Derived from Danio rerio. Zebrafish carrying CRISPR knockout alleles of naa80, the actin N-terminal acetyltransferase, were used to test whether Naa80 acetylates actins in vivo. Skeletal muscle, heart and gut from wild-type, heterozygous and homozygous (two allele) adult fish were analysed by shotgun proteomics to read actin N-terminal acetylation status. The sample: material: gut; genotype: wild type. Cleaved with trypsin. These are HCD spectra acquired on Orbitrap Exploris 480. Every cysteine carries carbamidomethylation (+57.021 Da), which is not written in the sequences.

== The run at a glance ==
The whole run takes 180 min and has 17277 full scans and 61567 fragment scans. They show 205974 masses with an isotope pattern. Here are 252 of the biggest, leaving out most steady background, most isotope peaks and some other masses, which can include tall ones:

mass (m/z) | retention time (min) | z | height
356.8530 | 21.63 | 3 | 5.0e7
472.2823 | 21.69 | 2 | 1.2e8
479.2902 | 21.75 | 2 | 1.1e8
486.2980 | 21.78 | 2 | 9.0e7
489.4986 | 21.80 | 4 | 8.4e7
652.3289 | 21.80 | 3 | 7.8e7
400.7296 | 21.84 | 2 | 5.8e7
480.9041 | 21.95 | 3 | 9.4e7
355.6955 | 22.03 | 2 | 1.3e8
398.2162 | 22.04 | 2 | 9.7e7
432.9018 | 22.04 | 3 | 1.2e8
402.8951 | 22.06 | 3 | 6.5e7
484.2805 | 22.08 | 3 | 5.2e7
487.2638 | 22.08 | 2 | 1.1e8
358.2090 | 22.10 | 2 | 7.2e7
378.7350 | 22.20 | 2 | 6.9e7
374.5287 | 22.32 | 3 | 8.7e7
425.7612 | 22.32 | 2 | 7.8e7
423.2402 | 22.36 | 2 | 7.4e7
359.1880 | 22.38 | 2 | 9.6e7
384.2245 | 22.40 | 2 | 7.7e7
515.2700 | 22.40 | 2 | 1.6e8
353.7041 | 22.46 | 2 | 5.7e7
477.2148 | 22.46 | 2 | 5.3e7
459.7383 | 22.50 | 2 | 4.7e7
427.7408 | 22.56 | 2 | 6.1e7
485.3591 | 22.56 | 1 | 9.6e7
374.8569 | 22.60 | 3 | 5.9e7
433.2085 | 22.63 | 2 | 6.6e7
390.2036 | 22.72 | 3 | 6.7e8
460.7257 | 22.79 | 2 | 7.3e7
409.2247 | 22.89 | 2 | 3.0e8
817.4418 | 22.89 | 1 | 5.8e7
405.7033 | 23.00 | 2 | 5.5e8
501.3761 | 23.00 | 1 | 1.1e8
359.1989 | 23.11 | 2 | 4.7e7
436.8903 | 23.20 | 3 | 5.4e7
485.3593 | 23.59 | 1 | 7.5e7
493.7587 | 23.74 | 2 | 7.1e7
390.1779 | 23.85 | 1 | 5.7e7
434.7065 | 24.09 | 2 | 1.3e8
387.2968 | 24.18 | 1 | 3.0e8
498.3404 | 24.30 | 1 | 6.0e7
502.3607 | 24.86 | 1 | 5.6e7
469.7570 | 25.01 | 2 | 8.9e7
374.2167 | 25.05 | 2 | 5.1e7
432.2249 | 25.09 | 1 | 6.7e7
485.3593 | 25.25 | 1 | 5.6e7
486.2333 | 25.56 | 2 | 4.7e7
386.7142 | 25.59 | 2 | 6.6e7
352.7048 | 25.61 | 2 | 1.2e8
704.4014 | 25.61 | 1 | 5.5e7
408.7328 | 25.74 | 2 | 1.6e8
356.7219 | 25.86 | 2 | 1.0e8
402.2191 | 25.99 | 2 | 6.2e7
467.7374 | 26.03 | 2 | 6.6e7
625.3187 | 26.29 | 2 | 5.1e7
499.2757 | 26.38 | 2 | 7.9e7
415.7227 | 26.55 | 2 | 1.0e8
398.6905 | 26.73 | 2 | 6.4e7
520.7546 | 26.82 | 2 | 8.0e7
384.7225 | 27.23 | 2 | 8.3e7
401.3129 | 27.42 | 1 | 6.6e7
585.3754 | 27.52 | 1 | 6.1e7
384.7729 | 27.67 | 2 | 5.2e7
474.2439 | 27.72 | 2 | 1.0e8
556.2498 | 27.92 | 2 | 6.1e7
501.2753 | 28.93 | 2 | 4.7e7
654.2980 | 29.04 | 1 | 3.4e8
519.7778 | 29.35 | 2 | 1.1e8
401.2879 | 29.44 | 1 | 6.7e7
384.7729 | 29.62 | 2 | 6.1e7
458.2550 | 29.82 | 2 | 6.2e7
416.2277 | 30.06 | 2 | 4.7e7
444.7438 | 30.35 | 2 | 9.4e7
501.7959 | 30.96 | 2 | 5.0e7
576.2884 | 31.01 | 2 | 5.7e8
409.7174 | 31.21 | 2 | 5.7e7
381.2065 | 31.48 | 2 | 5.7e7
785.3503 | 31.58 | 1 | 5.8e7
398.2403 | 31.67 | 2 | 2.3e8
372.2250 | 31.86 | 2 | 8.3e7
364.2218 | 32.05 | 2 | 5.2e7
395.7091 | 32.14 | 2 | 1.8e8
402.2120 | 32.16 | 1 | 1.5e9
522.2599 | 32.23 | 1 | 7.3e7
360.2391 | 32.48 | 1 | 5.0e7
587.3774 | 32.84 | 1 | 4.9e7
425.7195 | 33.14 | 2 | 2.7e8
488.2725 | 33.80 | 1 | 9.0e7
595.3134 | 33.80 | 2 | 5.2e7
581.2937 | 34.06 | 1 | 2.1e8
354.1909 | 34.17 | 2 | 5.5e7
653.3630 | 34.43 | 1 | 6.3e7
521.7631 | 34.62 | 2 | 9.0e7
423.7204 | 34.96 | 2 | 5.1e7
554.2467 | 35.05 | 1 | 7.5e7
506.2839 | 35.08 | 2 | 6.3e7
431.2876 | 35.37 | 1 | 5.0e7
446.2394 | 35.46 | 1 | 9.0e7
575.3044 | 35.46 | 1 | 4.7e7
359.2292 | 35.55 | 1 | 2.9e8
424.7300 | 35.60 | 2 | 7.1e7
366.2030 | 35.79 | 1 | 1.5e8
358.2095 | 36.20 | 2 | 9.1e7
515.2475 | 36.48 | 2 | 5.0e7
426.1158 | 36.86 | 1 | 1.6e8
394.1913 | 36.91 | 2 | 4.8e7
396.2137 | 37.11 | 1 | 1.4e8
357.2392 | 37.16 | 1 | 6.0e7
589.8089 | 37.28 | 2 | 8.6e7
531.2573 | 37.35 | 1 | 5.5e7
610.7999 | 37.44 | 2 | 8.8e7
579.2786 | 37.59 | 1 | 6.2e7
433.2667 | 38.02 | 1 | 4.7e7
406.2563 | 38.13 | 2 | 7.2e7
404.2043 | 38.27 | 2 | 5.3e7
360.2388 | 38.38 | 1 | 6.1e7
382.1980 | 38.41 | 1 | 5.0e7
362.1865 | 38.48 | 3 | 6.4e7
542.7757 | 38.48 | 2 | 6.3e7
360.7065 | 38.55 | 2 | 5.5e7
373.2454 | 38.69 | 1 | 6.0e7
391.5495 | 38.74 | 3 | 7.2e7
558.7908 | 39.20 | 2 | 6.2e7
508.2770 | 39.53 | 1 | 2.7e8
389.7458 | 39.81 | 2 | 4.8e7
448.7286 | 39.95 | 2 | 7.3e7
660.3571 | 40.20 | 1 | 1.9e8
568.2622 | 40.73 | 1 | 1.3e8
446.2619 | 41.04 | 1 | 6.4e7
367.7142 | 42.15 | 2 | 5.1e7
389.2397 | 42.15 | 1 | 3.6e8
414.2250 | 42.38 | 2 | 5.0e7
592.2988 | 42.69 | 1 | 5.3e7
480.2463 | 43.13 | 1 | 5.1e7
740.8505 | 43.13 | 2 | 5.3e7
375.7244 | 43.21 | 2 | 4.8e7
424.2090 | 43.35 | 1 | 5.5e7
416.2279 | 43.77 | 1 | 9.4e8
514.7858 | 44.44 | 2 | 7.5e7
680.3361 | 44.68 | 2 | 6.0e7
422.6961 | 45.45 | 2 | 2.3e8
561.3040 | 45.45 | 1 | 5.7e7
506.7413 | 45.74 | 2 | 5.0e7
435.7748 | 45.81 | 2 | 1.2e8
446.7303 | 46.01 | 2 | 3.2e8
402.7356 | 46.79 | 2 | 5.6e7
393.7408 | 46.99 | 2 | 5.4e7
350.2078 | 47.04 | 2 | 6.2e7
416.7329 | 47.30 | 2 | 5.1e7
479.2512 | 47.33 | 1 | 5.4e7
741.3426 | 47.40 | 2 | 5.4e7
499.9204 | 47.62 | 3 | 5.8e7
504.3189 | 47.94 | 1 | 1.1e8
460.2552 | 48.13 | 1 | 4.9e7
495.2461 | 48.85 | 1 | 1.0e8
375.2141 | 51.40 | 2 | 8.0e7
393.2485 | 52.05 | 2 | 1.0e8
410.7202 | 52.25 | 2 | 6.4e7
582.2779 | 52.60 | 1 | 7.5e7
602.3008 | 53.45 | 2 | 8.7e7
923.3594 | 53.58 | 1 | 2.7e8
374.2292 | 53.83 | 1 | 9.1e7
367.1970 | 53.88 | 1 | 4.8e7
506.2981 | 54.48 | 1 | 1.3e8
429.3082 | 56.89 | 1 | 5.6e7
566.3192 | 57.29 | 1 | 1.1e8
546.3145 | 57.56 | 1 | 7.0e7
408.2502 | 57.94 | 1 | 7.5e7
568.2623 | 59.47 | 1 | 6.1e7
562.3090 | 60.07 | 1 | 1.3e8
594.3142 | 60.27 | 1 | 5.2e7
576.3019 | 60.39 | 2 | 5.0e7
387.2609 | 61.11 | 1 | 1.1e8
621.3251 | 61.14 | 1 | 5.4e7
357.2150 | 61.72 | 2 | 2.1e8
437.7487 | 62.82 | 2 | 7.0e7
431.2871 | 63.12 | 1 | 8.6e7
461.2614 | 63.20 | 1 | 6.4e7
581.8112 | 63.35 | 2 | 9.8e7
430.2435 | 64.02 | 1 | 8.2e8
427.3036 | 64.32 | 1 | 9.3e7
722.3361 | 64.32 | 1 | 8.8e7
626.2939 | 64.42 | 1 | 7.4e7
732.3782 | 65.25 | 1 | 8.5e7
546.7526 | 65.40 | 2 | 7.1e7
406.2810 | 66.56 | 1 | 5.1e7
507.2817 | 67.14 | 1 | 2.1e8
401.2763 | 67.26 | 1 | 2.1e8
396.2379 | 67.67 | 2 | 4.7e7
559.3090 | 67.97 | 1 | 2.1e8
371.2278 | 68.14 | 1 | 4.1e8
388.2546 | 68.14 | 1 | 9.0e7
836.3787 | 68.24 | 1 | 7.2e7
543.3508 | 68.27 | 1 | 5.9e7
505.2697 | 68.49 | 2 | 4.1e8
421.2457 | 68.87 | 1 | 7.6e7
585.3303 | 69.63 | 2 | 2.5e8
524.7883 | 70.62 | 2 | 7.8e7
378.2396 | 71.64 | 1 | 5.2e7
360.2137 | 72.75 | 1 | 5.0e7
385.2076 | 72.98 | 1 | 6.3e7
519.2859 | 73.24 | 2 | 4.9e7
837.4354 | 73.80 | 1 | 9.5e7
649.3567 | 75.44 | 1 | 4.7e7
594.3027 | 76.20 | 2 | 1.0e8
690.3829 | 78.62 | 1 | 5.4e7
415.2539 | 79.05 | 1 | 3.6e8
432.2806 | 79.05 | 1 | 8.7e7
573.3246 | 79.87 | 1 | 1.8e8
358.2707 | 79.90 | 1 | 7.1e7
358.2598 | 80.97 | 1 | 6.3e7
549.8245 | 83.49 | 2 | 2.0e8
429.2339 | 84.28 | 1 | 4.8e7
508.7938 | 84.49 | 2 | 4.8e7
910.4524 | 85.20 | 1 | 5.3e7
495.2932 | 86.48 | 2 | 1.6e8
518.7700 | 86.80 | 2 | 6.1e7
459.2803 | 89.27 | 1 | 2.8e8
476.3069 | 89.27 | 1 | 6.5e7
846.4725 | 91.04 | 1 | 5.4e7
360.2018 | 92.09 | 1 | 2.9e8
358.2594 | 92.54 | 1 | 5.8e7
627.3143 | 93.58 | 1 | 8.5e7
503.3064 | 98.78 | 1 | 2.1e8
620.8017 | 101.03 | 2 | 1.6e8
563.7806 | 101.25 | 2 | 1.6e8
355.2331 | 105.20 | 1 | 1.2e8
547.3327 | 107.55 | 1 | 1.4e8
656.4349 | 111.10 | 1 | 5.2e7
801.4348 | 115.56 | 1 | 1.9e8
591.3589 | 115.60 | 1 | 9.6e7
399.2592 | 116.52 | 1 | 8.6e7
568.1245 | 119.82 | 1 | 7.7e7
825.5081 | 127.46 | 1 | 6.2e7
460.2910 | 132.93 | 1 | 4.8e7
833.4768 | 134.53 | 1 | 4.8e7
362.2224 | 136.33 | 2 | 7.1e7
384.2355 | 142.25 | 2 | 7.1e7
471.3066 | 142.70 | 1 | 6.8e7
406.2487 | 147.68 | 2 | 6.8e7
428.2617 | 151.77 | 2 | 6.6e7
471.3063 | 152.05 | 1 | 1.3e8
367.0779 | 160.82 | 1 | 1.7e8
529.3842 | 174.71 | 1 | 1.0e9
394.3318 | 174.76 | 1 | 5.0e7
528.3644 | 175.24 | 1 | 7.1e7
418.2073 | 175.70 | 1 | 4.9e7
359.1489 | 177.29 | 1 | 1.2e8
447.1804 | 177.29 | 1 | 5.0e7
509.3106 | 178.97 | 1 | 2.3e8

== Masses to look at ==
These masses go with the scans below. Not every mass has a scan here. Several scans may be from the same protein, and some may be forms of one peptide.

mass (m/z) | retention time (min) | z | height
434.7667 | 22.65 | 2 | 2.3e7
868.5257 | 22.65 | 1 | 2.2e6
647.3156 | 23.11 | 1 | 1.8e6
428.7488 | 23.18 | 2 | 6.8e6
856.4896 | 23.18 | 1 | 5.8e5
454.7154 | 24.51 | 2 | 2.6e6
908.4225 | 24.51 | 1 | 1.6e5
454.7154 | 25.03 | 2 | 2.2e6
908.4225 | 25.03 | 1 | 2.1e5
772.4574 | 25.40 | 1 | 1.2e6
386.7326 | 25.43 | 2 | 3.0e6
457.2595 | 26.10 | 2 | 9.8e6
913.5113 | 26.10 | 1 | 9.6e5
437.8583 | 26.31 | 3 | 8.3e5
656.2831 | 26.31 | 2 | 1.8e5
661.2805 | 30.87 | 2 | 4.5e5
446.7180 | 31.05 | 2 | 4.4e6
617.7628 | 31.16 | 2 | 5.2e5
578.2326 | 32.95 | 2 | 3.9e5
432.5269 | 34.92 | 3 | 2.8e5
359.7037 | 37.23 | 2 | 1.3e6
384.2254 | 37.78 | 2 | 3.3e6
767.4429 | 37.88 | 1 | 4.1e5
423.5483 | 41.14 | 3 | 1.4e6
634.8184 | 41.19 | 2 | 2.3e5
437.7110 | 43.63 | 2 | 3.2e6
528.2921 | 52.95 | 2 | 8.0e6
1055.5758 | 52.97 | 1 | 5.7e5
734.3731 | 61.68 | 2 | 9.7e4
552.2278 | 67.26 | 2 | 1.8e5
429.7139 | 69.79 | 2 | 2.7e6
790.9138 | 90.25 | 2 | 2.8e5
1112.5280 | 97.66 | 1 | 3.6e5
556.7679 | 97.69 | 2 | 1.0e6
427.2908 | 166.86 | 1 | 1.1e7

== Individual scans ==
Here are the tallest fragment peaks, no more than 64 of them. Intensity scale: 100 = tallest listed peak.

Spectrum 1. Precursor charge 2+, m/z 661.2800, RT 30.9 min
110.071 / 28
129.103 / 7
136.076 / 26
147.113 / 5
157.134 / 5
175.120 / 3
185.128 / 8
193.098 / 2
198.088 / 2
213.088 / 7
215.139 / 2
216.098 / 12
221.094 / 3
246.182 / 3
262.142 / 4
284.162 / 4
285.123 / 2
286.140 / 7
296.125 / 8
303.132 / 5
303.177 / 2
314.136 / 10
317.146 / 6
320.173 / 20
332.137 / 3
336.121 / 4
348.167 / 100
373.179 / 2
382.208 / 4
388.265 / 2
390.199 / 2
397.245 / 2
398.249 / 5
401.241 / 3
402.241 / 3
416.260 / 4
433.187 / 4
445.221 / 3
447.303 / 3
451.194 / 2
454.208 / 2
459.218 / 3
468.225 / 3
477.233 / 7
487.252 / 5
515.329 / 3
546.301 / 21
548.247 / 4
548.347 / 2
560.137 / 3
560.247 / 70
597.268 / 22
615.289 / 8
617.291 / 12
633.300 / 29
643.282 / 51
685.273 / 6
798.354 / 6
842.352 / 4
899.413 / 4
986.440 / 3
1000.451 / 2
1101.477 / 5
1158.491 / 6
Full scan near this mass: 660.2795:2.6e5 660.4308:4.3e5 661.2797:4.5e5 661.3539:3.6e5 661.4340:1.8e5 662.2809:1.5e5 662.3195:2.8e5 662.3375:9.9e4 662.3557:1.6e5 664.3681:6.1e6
Ranked matches:
- YGDSTLCAHPNS (0.95)
From: phosphoenolpyruvate carboxykinase (GTP) (pck2, Q6P3H6)
Peak identities: y3 +PNS at 317.146 | y4 +H at 454.208 | y6 +CA at 685.273 | y7 +L at 798.354 | y8 +T at 899.413 | y9 +S at 986.440 | y10 +D at 1101.477 | y11 +G at 1158.491 | b2 +YG at 221.094 | b3 +D at 336.121 | a2 at 193.098 | immonium H at 110.071 | immonium Y at 136.076

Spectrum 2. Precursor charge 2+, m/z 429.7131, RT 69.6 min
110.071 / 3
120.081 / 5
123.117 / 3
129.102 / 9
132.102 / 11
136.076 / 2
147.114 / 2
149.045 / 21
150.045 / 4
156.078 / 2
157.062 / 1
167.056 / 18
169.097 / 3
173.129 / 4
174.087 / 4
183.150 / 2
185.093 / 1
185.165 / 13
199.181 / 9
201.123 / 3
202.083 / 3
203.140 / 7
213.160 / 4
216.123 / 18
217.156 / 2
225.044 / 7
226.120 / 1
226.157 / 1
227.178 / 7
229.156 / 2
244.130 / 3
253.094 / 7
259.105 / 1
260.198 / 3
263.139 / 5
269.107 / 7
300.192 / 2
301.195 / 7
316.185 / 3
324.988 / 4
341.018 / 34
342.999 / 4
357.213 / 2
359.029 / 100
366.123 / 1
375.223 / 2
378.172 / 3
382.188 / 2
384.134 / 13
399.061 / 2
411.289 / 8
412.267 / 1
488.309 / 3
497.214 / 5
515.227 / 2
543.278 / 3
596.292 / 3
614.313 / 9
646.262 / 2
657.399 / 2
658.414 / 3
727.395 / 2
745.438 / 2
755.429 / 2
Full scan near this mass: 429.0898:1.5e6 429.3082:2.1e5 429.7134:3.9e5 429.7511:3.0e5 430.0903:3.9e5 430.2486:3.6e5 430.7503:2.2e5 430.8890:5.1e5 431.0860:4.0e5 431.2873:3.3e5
Ranked matches:
- VIMHDPF (0.60)
- something else (0.40)
From: phosphoenolpyruvate carboxykinase (GTP) (pck2, Q6P3H6), if the peptide is right
Peak identities: y2 +PF at 263.139 | y3 +D at 378.172 | y4 +H at 515.227 | y5 +M at 646.262 | b2 +VI at 213.160 | b5 +MHD at 596.292 | y4-H2O at 497.214 | a2 at 185.165 | immonium H at 110.071 | immonium F at 120.081

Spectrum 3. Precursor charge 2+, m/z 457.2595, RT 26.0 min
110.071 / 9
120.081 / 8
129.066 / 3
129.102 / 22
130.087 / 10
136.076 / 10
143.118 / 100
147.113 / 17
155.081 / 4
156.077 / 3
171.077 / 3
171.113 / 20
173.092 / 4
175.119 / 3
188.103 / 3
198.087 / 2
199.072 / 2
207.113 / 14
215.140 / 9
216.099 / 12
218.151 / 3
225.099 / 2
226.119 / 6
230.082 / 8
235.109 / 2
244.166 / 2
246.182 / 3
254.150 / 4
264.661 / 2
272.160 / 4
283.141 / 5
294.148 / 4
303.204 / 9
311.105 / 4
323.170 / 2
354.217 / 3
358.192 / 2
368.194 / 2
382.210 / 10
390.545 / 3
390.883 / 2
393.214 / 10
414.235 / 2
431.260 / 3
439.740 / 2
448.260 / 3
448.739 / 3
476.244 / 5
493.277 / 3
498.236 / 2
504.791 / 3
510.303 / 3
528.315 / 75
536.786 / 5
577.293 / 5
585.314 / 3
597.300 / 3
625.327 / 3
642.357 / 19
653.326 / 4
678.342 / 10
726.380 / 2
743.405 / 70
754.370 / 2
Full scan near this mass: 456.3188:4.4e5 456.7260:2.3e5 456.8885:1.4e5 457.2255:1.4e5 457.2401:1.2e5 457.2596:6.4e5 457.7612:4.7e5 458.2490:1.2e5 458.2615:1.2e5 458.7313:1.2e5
Ranked matches:
- GITNPQGVK (0.99)
From: phosphoenolpyruvate carboxykinase (GTP) (pck2, Q6P3H6)
Peak identities: y1 +K at 147.113 | y2 +V at 246.182 | y3 +G at 303.204 | y4 +Q at 431.260 | y5 +P at 528.315 | y5++ at 264.661 | y6 +N at 642.357 | y7 +T at 743.405 | b2 +GI at 171.113 | b3 +T at 272.160 | y1-H2O at 129.102 | y1-NH3 at 130.087 | y4-NH3 at 414.235 | y6-NH3 at 625.327 | y7-NH3 at 726.380 | b3-H2O at 254.150 | b4-H2O at 368.194 | a2 at 143.118 | a3 at 244.166 | int TN-CO at 188.103 | int TN-H2O at 198.087 | int IT at 215.140 | int TN at 216.099 | int PQ at 226.119 | int PQG at 283.141 | int PQGV at 382.210

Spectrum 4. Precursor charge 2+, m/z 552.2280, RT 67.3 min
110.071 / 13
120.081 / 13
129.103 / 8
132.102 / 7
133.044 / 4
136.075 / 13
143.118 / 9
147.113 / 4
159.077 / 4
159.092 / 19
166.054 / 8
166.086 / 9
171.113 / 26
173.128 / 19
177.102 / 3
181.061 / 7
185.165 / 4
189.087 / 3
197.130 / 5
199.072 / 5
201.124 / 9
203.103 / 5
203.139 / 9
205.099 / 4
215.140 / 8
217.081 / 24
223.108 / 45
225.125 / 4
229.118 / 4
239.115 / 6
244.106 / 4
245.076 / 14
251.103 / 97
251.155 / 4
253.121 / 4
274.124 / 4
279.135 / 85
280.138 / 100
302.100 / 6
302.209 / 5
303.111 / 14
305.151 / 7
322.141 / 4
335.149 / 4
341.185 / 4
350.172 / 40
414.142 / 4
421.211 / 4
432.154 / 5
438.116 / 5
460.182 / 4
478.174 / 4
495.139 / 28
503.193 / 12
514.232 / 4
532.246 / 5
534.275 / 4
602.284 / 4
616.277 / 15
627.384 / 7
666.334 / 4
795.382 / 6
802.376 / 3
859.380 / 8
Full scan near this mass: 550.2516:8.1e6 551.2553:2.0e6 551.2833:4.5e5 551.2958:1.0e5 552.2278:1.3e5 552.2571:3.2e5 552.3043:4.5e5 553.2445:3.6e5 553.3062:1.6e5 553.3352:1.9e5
Ranked matches:
- DEGWLAEHM[+15.9949] (0.95)
From: phosphoenolpyruvate carboxykinase (GTP) (pck2, Q6P3H6)
Peak identities: y1 +M[+15.9949] at 166.054 | y2 +H at 303.111 | y3 +E at 432.154 | y4 +A at 503.193 | y5 +L at 616.277 | y7 +GW at 859.380 | b2 +DE at 245.076 | b3 +G at 302.100 | y2-CH4SO at 239.115 | y3-H2O at 414.142 | y7-CH4SO at 795.382 | a2 at 217.081 | immonium H at 110.071 | immonium W at 159.092

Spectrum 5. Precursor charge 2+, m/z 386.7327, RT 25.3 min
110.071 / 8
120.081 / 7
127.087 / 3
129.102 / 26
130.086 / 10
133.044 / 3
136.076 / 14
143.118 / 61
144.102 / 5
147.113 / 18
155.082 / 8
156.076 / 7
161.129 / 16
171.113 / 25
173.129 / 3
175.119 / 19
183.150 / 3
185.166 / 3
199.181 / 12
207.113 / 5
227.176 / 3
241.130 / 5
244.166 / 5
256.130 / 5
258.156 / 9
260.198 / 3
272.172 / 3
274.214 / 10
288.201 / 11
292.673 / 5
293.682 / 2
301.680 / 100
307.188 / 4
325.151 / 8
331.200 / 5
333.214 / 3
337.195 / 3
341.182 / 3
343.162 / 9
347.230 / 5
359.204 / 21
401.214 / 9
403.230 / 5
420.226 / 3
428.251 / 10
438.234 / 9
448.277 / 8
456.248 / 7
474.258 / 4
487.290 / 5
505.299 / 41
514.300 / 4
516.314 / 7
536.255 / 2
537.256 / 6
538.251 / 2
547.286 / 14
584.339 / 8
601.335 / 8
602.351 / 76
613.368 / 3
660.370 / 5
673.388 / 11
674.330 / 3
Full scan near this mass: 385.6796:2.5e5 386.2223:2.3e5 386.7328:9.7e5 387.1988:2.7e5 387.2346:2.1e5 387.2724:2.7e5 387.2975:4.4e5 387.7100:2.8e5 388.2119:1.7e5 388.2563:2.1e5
Ranked matches:
- VAPGTSLK (0.99)
From: phosphoenolpyruvate carboxykinase (GTP) (pck2, Q6P3H6)
Peak identities: y1 +K at 147.113 | y2 +L at 260.198 | y3 +S at 347.230 | y4 +T at 448.277 | y5 +G at 505.299 | y6 +P at 602.351 | y6++ at 301.680 | y7 +A at 673.388 | y7++ at 337.195 | b2 +VA at 171.113 | y1-H2O at 129.102 | y1-NH3 at 130.086 | y5-H2O at 487.290 | y6-H2O at 584.339 | y6-H2O++ at 292.673 | a2 at 143.118 | int PG-CO at 127.087 | int PG at 155.082 | int PGT at 256.130 | int PGTS at 343.162 | int PGTSL at 456.248

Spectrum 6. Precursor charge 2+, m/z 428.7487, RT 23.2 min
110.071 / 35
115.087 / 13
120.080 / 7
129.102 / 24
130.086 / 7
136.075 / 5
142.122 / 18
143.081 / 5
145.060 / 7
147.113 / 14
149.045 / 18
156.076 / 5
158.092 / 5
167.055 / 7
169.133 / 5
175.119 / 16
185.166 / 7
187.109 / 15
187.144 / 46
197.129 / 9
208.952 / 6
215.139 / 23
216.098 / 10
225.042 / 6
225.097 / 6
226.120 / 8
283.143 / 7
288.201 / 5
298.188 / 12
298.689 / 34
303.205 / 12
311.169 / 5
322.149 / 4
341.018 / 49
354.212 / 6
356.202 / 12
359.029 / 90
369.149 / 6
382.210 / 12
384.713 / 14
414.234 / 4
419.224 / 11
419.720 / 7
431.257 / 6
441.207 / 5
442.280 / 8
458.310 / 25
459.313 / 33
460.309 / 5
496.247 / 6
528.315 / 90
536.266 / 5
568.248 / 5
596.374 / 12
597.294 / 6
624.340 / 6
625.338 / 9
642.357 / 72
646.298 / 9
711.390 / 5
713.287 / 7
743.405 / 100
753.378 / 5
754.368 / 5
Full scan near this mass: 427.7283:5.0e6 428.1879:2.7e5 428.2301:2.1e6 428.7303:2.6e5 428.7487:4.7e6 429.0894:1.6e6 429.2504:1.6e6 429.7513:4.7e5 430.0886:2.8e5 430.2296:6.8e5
Against scan 3, the neutral mass is about 57.02 Da lighter. Recurring here: scan 3's y1, y3, y4, y5, y6 and y7. Moved by the same mass: that scan's b3 to 215.139 (b2 here).
Ranked matches:
- ITNPQGVK (0.99)
From: phosphoenolpyruvate carboxykinase (GTP) (pck2, Q6P3H6)
Peak identities: y1 +K at 147.113 | y3 +GV at 303.205 | y4 +Q at 431.257 | y5 +P at 528.315 | y6 +N at 642.357 | y7 +T at 743.405 | b2 +IT at 215.139 | y1-H2O at 129.102 | y1-NH3 at 130.086 | y4-NH3 at 414.234 | b2-H2O at 197.129 | b3-H2O at 311.169 | a2 at 187.144 | int PQG at 283.143 | int PQGV at 382.210 | int TNPQ at 441.207

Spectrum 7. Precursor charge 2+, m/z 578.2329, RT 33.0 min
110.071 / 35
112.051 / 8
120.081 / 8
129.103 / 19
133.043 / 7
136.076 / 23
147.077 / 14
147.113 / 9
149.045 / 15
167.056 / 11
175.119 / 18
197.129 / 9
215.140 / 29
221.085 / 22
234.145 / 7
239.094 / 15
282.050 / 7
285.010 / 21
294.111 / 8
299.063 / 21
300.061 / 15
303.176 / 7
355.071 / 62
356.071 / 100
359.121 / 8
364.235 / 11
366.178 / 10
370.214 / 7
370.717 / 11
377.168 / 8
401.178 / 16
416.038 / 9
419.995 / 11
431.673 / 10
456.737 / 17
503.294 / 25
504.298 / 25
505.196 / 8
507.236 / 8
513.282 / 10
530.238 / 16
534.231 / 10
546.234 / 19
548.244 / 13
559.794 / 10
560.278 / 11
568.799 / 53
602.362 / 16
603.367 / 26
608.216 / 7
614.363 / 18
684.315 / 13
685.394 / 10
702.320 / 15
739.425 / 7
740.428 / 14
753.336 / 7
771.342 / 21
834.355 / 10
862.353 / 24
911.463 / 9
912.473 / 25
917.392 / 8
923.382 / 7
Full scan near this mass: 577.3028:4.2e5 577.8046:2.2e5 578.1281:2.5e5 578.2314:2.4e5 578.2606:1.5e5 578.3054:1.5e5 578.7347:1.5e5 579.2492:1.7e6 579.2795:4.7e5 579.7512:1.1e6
Ranked matches:
- EDRFPGCM[+15.9949]AG (0.70)
- something else (0.30)
From: phosphoenolpyruvate carboxykinase (GTP) (pck2, Q6P3H6), if the peptide is right
Peak identities: y2 +AG at 147.077 | y3 +M[+15.9949] at 294.111 | y6 +PGC at 608.216 | b3 +EDR at 401.178 | b4 +F at 548.244 | b6 +PG at 702.320 | b7 +C at 862.353 | b7++ at 431.673 | b8++ +M[+15.9949] at 505.196 | b4-H2O at 530.238 | b6-H2O at 684.315 | a7 at 834.355 | precursor-CH4SO++ at 546.234 | immonium F at 120.081 | immonium C(cam) at 133.043

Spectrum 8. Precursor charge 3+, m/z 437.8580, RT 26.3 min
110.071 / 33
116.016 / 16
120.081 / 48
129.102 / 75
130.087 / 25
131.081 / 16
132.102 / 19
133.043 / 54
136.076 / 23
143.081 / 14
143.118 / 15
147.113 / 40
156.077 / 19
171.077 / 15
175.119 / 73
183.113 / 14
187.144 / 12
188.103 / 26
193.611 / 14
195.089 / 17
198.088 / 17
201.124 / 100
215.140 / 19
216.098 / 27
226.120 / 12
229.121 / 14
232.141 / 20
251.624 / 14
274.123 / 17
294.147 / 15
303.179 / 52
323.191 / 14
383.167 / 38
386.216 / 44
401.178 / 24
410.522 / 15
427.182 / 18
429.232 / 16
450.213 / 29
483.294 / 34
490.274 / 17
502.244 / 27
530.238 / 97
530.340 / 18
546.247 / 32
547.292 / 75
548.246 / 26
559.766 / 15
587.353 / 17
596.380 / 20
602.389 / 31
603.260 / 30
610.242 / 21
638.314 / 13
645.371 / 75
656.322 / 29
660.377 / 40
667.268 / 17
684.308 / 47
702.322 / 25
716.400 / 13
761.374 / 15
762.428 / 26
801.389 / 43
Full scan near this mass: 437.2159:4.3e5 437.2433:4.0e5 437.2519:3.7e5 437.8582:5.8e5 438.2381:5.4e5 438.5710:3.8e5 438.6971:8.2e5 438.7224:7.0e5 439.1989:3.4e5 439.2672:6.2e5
Ranked matches:
- EDRFPGCM[+15.9949]AGR (0.99)
From: phosphoenolpyruvate carboxykinase (GTP) (pck2, Q6P3H6)
Peak identities: y1 +R at 175.119 | y2 +G at 232.141 | y3 +A at 303.179 | y4 +M[+15.9949] at 450.213 | y5 +C at 610.242 | y6 +G at 667.268 | b3 +EDR at 401.178 | b4 +F at 548.246 | b6 +PG at 702.322 | y4-CH4SO at 386.216 | y5-CH4SO at 546.247 | b3-H2O at 383.167 | b4-H2O at 530.238 | b6-H2O at 684.308 | immonium F at 120.081 | immonium C(cam) at 133.043

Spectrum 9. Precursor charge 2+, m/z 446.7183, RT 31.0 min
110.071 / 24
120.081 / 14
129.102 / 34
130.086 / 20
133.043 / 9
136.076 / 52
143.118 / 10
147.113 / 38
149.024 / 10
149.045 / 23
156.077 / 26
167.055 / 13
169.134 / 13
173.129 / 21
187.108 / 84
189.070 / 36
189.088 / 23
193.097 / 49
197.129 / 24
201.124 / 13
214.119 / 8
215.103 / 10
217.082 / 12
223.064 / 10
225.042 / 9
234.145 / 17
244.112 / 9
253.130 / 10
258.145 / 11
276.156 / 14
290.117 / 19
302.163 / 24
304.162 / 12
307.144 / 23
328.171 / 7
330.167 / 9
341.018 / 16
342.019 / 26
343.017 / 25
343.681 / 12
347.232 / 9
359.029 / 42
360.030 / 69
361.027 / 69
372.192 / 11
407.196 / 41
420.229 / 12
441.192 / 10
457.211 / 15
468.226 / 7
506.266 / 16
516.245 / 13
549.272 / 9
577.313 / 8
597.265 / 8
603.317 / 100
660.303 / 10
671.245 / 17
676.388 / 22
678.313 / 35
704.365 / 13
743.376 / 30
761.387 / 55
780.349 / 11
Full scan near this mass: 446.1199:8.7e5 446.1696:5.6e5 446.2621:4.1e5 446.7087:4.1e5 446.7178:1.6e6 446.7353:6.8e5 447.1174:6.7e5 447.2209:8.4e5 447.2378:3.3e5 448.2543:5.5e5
Ranked matches:
- MGTPVMEK (0.99)
From: phosphoenolpyruvate carboxykinase (GTP) (pck2, Q6P3H6)
Peak identities: y1 +K at 147.113 | y2 +E at 276.156 | y3 +M at 407.196 | y4 +V at 506.266 | y5 +P at 603.317 | y5++ at 302.163 | y6 +T at 704.365 | y7 +G at 761.387 | b2 +MG at 189.070 | b3 +T at 290.117 | y1-H2O at 129.102 | y1-NH3 at 130.086 | y2-H2O at 258.145 | y6-H2O++ at 343.681 | y7-H2O at 743.376 | y7-H2O++ at 372.192 | b5-H2O at 468.226 | int PVM at 328.171 | int PVME at 457.211

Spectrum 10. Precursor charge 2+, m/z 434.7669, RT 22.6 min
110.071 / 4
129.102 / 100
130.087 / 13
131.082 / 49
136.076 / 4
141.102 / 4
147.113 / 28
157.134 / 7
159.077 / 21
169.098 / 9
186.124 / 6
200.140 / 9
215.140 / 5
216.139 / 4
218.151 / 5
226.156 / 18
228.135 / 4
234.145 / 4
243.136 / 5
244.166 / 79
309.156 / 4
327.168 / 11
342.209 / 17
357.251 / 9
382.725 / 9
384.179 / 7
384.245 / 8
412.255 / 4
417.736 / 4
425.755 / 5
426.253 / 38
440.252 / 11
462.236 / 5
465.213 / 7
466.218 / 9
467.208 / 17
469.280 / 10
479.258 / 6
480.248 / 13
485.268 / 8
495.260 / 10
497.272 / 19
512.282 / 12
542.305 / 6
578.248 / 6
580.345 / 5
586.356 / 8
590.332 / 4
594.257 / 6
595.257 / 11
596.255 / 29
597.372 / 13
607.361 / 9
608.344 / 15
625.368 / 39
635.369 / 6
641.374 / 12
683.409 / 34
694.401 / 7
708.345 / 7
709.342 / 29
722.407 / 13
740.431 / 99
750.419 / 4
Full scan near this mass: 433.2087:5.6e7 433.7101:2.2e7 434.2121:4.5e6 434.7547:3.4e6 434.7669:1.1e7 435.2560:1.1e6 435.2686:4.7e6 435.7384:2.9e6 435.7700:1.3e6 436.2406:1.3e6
Ranked matches:
- KGPTQLPK (0.99)
From: phosphoenolpyruvate carboxykinase (GTP) (pck2, Q6P3H6)
Peak identities: y1 +K at 147.113 | y2 +P at 244.166 | y3 +L at 357.251 | y5 +TQ at 586.356 | y6 +P at 683.409 | y6++ at 342.209 | y7 +G at 740.431 | b2 +KG at 186.124 | b5 +PTQ at 512.282 | b6 +L at 625.368 | y1-H2O at 129.102 | y1-NH3 at 130.087 | y2-H2O at 226.156 | b2-NH3 at 169.098 | b5-NH3 at 495.260 | b6-H2O at 607.361 | b6-NH3 at 608.344 | a6 at 597.372 | precursor-NH3++ at 426.253 | int PTQ-H2O at 309.156 | int PTQ at 327.168 | int PTQL at 440.252

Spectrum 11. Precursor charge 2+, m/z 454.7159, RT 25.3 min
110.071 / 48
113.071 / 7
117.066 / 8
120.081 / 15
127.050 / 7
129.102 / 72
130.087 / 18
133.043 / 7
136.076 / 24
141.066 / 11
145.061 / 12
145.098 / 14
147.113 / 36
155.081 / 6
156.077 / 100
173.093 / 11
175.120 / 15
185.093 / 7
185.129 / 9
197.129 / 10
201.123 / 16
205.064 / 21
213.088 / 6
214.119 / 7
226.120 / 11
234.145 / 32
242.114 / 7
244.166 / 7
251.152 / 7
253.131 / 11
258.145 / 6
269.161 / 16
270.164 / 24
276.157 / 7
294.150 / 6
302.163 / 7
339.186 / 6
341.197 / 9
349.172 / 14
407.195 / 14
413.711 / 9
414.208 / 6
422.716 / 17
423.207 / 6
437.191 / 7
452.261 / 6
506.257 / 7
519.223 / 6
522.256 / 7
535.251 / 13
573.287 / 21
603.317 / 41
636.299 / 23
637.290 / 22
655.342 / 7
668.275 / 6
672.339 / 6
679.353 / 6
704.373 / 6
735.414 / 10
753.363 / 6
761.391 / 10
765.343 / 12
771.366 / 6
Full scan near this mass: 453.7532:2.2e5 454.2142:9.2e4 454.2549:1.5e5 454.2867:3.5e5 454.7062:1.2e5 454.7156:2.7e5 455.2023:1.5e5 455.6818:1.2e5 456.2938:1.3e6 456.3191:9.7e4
Relative to scan 9, this peptide measures about 16.00 Da heavier. Recurring here: that scan's y1, y2, y3, y4, y5, y5++, y6 and y7. Moved by the same mass: scan 9's b2 to 205.064.
Ranked matches:
- M[+15.9949]GTPVMEK (0.99)
From: phosphoenolpyruvate carboxykinase (GTP) (pck2, Q6P3H6)
Peak identities: y1 +K at 147.113 | y2 +E at 276.157 | y3 +M at 407.195 | y4 +V at 506.257 | y5 +P at 603.317 | y5++ at 302.163 | y6 +T at 704.373 | y7 +G at 761.391 | b2 +M[+15.9949]G at 205.064 | y1-H2O at 129.102 | y1-NH3 at 130.087 | y2-H2O at 258.145 | b2-CH4SO at 141.066 | b3-CH4SO at 242.114 | precursor-CH4SO++ at 422.716

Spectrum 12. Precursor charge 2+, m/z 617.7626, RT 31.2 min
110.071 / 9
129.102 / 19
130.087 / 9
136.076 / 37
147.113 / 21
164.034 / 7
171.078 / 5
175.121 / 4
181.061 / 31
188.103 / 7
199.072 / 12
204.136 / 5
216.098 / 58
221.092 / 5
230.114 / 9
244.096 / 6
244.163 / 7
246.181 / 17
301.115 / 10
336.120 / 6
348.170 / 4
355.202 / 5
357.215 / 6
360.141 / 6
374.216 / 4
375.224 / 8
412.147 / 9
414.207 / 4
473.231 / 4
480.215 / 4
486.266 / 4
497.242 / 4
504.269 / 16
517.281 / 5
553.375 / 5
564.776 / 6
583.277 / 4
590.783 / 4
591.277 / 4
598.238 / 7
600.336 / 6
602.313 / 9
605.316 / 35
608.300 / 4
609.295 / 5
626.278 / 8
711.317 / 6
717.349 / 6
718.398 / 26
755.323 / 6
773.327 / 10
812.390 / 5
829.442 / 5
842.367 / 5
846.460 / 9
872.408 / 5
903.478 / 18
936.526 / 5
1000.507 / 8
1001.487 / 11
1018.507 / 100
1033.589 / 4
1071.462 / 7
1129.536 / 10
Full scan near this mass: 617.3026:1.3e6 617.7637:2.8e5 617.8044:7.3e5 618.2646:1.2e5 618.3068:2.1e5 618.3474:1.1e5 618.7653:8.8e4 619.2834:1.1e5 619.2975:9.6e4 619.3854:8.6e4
Compared with scan 1, this peptide measures about 87.03 Da lighter. Recurring here: that scan's b2 and b3. Shifted by that mass: scan 1's y3 to 230.114 (y2 here), y6 to 598.238 (y5 here), y7 to 711.317 (y6 here), y11 to 1071.462 (y10 here).
Ranked matches:
- YGDSTLCAHPN (0.80)
- something else (0.20)
From: phosphoenolpyruvate carboxykinase (GTP) (pck2, Q6P3H6), if the peptide is right
Peak identities: y2 +PN at 230.114 | y5 +CAH at 598.238 | y6 +L at 711.317 | y10 at 1071.462 | b2 +YG at 221.092 | b3 +D at 336.120 | immonium H at 110.071 | immonium Y at 136.076

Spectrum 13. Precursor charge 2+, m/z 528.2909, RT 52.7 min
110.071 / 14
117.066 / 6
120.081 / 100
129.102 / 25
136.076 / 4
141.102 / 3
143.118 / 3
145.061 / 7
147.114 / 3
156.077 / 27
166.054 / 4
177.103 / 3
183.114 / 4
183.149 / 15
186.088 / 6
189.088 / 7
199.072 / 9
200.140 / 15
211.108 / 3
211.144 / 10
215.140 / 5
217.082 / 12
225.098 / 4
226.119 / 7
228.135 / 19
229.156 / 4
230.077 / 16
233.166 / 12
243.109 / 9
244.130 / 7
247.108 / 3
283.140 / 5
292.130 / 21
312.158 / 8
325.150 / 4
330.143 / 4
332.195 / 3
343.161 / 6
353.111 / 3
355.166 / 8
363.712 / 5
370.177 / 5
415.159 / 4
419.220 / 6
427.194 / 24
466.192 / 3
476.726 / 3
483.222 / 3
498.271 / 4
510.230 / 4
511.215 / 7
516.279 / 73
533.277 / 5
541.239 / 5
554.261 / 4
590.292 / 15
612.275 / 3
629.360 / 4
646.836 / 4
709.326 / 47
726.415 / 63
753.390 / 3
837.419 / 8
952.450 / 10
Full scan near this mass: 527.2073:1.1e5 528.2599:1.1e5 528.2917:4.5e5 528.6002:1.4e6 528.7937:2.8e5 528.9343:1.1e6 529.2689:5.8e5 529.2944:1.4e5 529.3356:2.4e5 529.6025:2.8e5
Ranked matches:
- DTIPIPSGGAK (0.99)
From: phosphoenolpyruvate carboxykinase (GTP) (pck2, Q6P3H6)
Peak identities: y1 +K at 147.114 | y4 +GGA at 332.195 | y5 +S at 419.220 | y6 +P at 516.279 | y7 +I at 629.360 | y8 +P at 726.415 | y8++ at 363.712 | b2 +DT at 217.082 | y1-H2O at 129.102 | y2-H2O at 200.140 | y6-H2O at 498.271 | b2-H2O at 199.072 | b3-H2O at 312.158 | a2 at 189.088 | int GGA at 186.088

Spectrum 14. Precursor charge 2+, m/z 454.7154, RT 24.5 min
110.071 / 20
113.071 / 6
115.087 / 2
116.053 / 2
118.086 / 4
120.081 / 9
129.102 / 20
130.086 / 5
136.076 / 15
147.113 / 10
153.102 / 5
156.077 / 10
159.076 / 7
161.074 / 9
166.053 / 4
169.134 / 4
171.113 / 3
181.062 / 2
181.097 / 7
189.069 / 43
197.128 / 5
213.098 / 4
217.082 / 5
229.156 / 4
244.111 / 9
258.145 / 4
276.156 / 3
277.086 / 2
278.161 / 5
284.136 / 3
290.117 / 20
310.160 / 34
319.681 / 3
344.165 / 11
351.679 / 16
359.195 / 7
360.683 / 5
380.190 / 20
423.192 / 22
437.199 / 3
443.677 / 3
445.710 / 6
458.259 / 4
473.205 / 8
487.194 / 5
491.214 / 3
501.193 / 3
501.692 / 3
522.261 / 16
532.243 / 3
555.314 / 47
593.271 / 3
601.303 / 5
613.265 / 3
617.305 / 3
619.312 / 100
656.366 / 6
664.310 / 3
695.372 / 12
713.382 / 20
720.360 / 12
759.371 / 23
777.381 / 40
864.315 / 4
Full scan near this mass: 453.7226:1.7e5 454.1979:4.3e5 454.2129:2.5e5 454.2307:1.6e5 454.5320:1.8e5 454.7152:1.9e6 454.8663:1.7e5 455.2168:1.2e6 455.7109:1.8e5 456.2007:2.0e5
Relative to scan 9, this peptide measures about 15.99 Da heavier. Shared peaks include scan 9's b2, b3, y1 and y2. Moved by the same mass, divided by the ion's charge: scan 9's y3 to 423.192, y4 to 522.261, y5 to 619.312, y5++ to 310.160, y6 to 720.360.
Ranked matches:
- MGTPVM[+15.9949]EK (0.99)
From: phosphoenolpyruvate carboxykinase (GTP) (pck2, Q6P3H6)
Peak identities: y1 +K at 147.113 | y2 +E at 276.156 | y3 +M[+15.9949] at 423.192 | y4 +V at 522.261 | y5 +P at 619.312 | y5++ at 310.160 | y6 +T at 720.360 | y6++ at 360.683 | y7 +G at 777.381 | b2 +MG at 189.069 | b3 +T at 290.117 | y1-H2O at 129.102 | y1-NH3 at 130.086 | y2-H2O at 258.145 | y3-CH4SO at 359.195 | y4-CH4SO at 458.259 | y5-CH4SO at 555.314 | y5-H2O at 601.303 | y5-CH4SO++ at 278.161 | y6-CH4SO at 656.366 | y6-H2O++ at 351.679 | y7-CH4SO at 713.382 | y7-H2O at 759.371 | y7-H2O++ at 380.190 | a2 at 161.074 | precursor-H2O++ at 445.710 | int GT at 159.076 | int PV-CO at 169.134 | int PV at 197.128 | int M[+15.9949]E at 277.086 | int PVM[+15.9949] at 344.165 | int PVM[+15.9949]E at 473.205

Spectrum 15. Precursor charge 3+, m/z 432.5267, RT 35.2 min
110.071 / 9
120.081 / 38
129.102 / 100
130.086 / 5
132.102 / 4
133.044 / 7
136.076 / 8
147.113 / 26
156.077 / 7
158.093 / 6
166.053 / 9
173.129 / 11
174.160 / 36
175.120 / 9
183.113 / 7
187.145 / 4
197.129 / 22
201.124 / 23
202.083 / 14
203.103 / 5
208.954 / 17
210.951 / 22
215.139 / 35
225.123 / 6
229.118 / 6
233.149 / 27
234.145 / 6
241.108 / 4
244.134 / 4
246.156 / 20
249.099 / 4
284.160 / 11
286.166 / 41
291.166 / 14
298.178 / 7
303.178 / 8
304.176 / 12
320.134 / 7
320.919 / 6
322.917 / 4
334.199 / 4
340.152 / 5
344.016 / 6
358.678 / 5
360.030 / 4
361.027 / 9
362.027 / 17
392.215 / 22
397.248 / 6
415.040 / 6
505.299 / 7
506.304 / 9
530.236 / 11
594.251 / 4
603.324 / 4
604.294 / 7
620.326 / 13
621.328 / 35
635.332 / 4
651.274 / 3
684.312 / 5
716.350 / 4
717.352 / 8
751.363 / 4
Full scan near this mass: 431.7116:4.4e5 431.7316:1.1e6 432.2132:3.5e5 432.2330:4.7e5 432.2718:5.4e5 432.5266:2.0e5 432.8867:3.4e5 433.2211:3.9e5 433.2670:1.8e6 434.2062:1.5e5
Compared with scan 8, this peptide measures about 15.99 Da lighter. Shared peaks include that scan's y1 and y3. Moved by the same mass: scan 8's y5 to 594.251, y6 to 651.274.
Ranked matches:
- EDRFPGCMAGR (0.90)
From: phosphoenolpyruvate carboxykinase (GTP) (pck2, Q6P3H6)
Peak identities: y1 +R at 175.120 | y3 +AG at 303.178 | y5 +CM at 594.251 | y6 +G at 651.274 | y1-NH3 at 158.093 | b4-H2O at 530.236 | b6-H2O at 684.312 | immonium F at 120.081 | immonium C(cam) at 133.044

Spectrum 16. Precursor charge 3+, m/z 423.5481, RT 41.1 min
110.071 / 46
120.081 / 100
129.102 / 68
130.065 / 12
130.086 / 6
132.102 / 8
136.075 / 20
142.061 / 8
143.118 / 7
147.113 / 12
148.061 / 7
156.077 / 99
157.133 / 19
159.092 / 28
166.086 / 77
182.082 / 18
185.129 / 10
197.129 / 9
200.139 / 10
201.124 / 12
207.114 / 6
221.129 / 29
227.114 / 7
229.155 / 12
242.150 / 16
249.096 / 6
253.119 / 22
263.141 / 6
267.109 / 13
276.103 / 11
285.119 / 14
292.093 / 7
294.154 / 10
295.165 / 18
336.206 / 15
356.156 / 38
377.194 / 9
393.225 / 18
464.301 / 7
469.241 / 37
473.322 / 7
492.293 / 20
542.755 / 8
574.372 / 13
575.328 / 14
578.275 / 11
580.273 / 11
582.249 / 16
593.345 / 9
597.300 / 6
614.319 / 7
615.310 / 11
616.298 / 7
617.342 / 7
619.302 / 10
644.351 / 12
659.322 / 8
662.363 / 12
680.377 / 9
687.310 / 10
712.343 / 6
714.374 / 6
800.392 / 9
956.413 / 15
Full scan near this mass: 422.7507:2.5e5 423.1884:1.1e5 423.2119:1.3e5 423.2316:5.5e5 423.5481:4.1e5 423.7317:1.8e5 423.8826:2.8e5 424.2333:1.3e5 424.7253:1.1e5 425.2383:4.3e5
Ranked matches:
- IAKDEGWLAEH (0.99)
From: phosphoenolpyruvate carboxykinase (GTP) (pck2, Q6P3H6)
Peak identities: y1 +H at 156.077 | y2 +E at 285.119 | y3 +A at 356.156 | y4 +L at 469.241 | y6 +GW at 712.343 | y8 +DE at 956.413 | y9++ +K at 542.755 | y10++ +A at 578.275 | b2 +IA at 185.129 | b6 at 614.319 | b7 +W at 800.392 | y2-H2O at 267.109 | a2 at 157.133 | immonium H at 110.071 | immonium W at 159.092

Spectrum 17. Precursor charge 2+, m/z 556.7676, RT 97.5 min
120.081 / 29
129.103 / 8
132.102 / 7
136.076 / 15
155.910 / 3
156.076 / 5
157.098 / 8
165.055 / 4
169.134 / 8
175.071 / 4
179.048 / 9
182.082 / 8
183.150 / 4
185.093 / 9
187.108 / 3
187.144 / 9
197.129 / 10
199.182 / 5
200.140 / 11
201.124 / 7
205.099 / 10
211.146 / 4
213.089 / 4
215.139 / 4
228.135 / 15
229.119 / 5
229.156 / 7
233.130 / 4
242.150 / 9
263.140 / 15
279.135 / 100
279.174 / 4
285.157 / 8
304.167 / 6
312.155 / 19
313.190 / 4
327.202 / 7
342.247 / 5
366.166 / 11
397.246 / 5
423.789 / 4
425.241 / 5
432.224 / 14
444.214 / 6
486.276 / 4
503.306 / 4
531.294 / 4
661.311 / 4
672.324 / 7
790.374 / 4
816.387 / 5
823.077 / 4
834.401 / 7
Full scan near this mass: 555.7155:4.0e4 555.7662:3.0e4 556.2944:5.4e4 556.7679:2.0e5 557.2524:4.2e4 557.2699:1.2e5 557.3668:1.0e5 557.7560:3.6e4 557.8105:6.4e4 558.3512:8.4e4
Ranked matches:
- FGVQVTDSPY (0.99)
From: phosphoenolpyruvate carboxykinase (GTP) (pck2, Q6P3H6)
Peak identities: y1 +Y at 182.082 | y2 +P at 279.135 | y3 +S at 366.166 | b2 +FG at 205.099 | b3 +V at 304.167 | b4 +Q at 432.224 | b5 +V at 531.294 | b8 +TDS at 834.401 | b8-H2O at 816.387 | int GV-CO at 129.103 | int GV at 157.098 | int SP at 185.093 | int VQ-CO at 200.140 | int VT at 201.124 | int VQ at 228.135 | int GVQ at 285.157 | int VQV at 327.202 | immonium F at 120.081 | immonium Y at 136.076

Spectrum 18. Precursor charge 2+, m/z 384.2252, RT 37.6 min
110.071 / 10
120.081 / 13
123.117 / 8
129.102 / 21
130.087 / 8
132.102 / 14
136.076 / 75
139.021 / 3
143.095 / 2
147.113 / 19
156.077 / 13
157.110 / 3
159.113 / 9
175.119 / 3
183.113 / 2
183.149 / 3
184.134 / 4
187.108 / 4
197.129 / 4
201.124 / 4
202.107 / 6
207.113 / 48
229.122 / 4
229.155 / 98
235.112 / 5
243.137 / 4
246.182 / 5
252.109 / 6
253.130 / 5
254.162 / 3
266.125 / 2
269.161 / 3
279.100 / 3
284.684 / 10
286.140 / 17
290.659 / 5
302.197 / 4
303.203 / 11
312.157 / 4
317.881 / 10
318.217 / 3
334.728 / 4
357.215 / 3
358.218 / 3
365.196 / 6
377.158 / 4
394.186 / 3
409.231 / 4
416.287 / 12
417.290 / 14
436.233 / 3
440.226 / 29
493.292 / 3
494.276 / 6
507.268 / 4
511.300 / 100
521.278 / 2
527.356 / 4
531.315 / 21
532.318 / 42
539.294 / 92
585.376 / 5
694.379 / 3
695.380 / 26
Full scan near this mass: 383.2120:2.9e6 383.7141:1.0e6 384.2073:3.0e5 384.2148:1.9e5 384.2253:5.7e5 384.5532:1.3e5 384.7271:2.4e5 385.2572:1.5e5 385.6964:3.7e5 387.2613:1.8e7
Ranked matches:
- RPEGVPL (0.85)
- something else (0.15)
From: phosphoenolpyruvate carboxykinase (GTP) (pck2, Q6P3H6)
Peak identities: y1 +L at 132.102 | y2 +P at 229.155 | b2 +RP at 254.162 | b4 +EG at 440.226 | b5 +V at 539.294 | b3-H2O at 365.196 | b5-H2O at 521.278 | a5 at 511.300 | int EGV at 286.140

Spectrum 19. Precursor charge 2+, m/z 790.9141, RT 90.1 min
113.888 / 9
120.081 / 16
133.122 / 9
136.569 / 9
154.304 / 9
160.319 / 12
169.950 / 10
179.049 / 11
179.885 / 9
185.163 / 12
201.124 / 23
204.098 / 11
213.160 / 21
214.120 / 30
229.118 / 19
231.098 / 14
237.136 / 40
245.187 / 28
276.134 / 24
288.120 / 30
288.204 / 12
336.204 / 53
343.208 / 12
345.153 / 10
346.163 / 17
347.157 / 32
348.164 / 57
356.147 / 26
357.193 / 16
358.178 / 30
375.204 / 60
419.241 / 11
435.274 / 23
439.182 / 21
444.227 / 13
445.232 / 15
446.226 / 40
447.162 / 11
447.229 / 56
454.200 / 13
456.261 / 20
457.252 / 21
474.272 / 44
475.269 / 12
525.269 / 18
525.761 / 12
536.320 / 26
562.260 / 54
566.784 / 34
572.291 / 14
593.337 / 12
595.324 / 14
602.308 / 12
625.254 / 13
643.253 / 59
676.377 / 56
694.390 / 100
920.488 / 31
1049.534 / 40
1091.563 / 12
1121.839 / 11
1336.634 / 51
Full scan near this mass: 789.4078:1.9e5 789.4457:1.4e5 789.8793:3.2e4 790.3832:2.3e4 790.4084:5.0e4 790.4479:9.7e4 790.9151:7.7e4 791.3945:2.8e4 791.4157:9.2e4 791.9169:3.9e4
Ranked matches:
- VHVVTGTPEETADLL (0.99)
From: phosphoenolpyruvate carboxykinase (GTP) (pck2, Q6P3H6)
Peak identities: y2 +LL at 245.187 | b2 +VH at 237.136 | b3 +V at 336.204 | b4 +V at 435.274 | b5 +T at 536.320 | b6 +G at 593.337 | b7 +T at 694.390 | b9 +PE at 920.488 | b10 +E at 1049.534 | b10++ at 525.269 | b13 +TAD at 1336.634 | b7-H2O at 676.377 | b11-H2O++ at 566.784 | b12-H2O++ at 602.308 | int TAD at 288.120 | int PEE at 356.147

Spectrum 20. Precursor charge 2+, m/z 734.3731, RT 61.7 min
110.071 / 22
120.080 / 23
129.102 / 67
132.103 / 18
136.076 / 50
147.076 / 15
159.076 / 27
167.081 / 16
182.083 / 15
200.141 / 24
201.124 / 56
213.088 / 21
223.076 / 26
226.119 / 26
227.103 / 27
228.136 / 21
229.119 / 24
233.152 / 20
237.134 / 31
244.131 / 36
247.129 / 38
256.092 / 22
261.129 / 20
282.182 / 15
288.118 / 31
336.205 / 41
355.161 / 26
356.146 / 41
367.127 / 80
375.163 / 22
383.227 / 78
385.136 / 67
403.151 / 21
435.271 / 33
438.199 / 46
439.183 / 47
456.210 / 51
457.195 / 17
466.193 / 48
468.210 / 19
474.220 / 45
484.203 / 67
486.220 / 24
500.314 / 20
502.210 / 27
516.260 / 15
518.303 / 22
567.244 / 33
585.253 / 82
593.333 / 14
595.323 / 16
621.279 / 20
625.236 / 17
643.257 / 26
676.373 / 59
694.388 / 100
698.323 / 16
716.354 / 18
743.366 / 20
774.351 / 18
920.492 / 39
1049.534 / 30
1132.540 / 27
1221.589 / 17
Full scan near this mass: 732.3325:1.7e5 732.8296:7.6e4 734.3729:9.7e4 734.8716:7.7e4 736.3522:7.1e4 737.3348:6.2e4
Against scan 19, the neutral mass is about 113.08 Da lighter. Recurring here: that scan's b2, b3, b4, b6, b7, b9 and b10. Moved by the same mass: that scan's y2 to 132.103 (y1 here).
Ranked matches:
- VHVVTGTPEETADL (0.99)
From: phosphoenolpyruvate carboxykinase (GTP) (pck2, Q6P3H6)
Peak identities: y1 +L at 132.103 | y2 +D at 247.129 | y7 at 774.351 | y11 at 1132.540 | b2 +VH at 237.134 | b3 +V at 336.205 | b4 +V at 435.271 | b6 +TG at 593.333 | b7 +T at 694.388 | b9 +PE at 920.492 | b10 +E at 1049.534 | b12 +TA at 1221.589 | y2-H2O at 229.119 | b5-H2O at 518.303 | b7-H2O at 676.373 | b10-H2O++ at 516.260 | int TAD at 288.118 | int PEE at 356.146 | int TPEE at 457.195 | int PEETAD at 643.257 | immonium H at 110.071

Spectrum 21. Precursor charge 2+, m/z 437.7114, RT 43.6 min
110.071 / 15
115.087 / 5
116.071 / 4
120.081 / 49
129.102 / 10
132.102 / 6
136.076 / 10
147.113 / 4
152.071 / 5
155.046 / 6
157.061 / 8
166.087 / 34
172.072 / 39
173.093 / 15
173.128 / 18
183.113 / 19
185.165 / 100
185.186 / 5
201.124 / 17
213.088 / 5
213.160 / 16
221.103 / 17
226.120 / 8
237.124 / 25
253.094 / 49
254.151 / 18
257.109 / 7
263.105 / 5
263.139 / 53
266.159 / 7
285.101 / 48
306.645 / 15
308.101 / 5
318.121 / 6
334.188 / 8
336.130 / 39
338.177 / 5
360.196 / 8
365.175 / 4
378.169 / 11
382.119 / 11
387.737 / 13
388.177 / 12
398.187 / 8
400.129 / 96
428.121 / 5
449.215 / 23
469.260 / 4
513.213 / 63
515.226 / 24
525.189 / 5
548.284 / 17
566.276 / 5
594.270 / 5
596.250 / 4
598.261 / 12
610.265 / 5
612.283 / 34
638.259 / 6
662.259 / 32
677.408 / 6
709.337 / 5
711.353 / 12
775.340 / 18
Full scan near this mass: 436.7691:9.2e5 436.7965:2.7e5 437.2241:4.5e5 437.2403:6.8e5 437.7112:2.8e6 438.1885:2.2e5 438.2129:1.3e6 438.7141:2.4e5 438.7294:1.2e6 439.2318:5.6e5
Ranked matches:
- VIM[+15.9949]HDPF (0.99)
From: phosphoenolpyruvate carboxykinase (GTP) (pck2, Q6P3H6)
Peak identities: y1 +F at 166.087 | y2 +P at 263.139 | y3 +D at 378.169 | y4 +H at 515.226 | y5 +M[+15.9949] at 662.259 | y6 +I at 775.340 | y6++ at 388.177 | b2 +VI at 213.160 | b3 +M[+15.9949] at 360.196 | b5 +HD at 612.283 | b5++ at 306.645 | b6 +P at 709.337 | y5-CH4SO at 598.261 | b5-CH4SO at 548.284 | b5-H2O at 594.270 | a2 at 185.165 | int IM[+15.9949]H at 398.187 | int M[+15.9949]HD at 400.129 | int IM[+15.9949]HD at 513.213 | immonium H at 110.071 | immonium F at 120.081

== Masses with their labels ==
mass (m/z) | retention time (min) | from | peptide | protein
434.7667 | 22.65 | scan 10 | KGPTQLPK | pck2
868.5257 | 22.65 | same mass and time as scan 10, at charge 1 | KGPTQLPK | pck2
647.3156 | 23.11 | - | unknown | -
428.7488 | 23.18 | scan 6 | ITNPQGVK | pck2
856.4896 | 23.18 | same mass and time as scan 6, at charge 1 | ITNPQGVK | pck2
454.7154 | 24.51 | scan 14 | MGTPVM[+15.9949]EK | pck2
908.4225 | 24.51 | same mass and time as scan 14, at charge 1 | MGTPVM[+15.9949]EK | pck2
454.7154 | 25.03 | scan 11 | M[+15.9949]GTPVMEK | pck2
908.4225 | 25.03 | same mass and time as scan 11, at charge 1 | M[+15.9949]GTPVMEK | pck2
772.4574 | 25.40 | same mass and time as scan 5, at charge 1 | VAPGTSLK | pck2
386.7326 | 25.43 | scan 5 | VAPGTSLK | pck2
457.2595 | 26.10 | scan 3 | GITNPQGVK | pck2
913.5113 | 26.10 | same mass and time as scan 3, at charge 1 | GITNPQGVK | pck2
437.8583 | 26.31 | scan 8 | EDRFPGCM[+15.9949]AGR | pck2
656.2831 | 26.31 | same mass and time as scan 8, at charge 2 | EDRFPGCM[+15.9949]AGR | pck2
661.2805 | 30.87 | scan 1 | YGDSTLCAHPNS | pck2
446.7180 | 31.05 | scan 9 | MGTPVMEK | pck2
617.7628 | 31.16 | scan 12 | YGDSTLCAHPN (uncertain) | pck2, if the peptide is right
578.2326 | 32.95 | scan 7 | EDRFPGCM[+15.9949]AG (uncertain) | pck2, if the peptide is right
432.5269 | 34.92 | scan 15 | EDRFPGCMAGR | pck2
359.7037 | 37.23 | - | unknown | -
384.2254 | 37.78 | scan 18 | RPEGVPL | pck2
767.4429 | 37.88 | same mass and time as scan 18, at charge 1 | RPEGVPL | pck2
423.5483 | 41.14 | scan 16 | IAKDEGWLAEH | pck2
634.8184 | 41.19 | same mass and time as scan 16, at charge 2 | IAKDEGWLAEH | pck2
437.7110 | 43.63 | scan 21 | VIM[+15.9949]HDPF | pck2
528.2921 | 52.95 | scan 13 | DTIPIPSGGAK | pck2
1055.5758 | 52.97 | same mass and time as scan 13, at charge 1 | DTIPIPSGGAK | pck2
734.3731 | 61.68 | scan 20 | VHVVTGTPEETADL | pck2
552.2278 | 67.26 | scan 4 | DEGWLAEHM[+15.9949] | pck2
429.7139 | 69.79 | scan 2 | VIMHDPF (uncertain) | pck2, if the peptide is right
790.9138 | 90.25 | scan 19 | VHVVTGTPEETADLL | pck2
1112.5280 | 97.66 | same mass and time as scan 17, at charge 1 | FGVQVTDSPY | pck2
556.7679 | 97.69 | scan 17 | FGVQVTDSPY | pck2
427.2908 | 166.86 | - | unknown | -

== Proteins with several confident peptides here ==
- Scans 1, 3, 4, 5, 6, 8, 9, 10, 11, 13, 14, 15, 16, 17, 18, 19, 20 and 21: 15 peptides of phosphoenolpyruvate carboxykinase (GTP) (pck2, Q6P3H6). These scans cover residues 51-65, 109-119, 136-146, 165-174, 185-192, 264-275, 279-287, 345-352, 402-413, 446-452, 483-489 and 513-520 of its 636 residues. Scans 2, 7 and 12 may belong here too.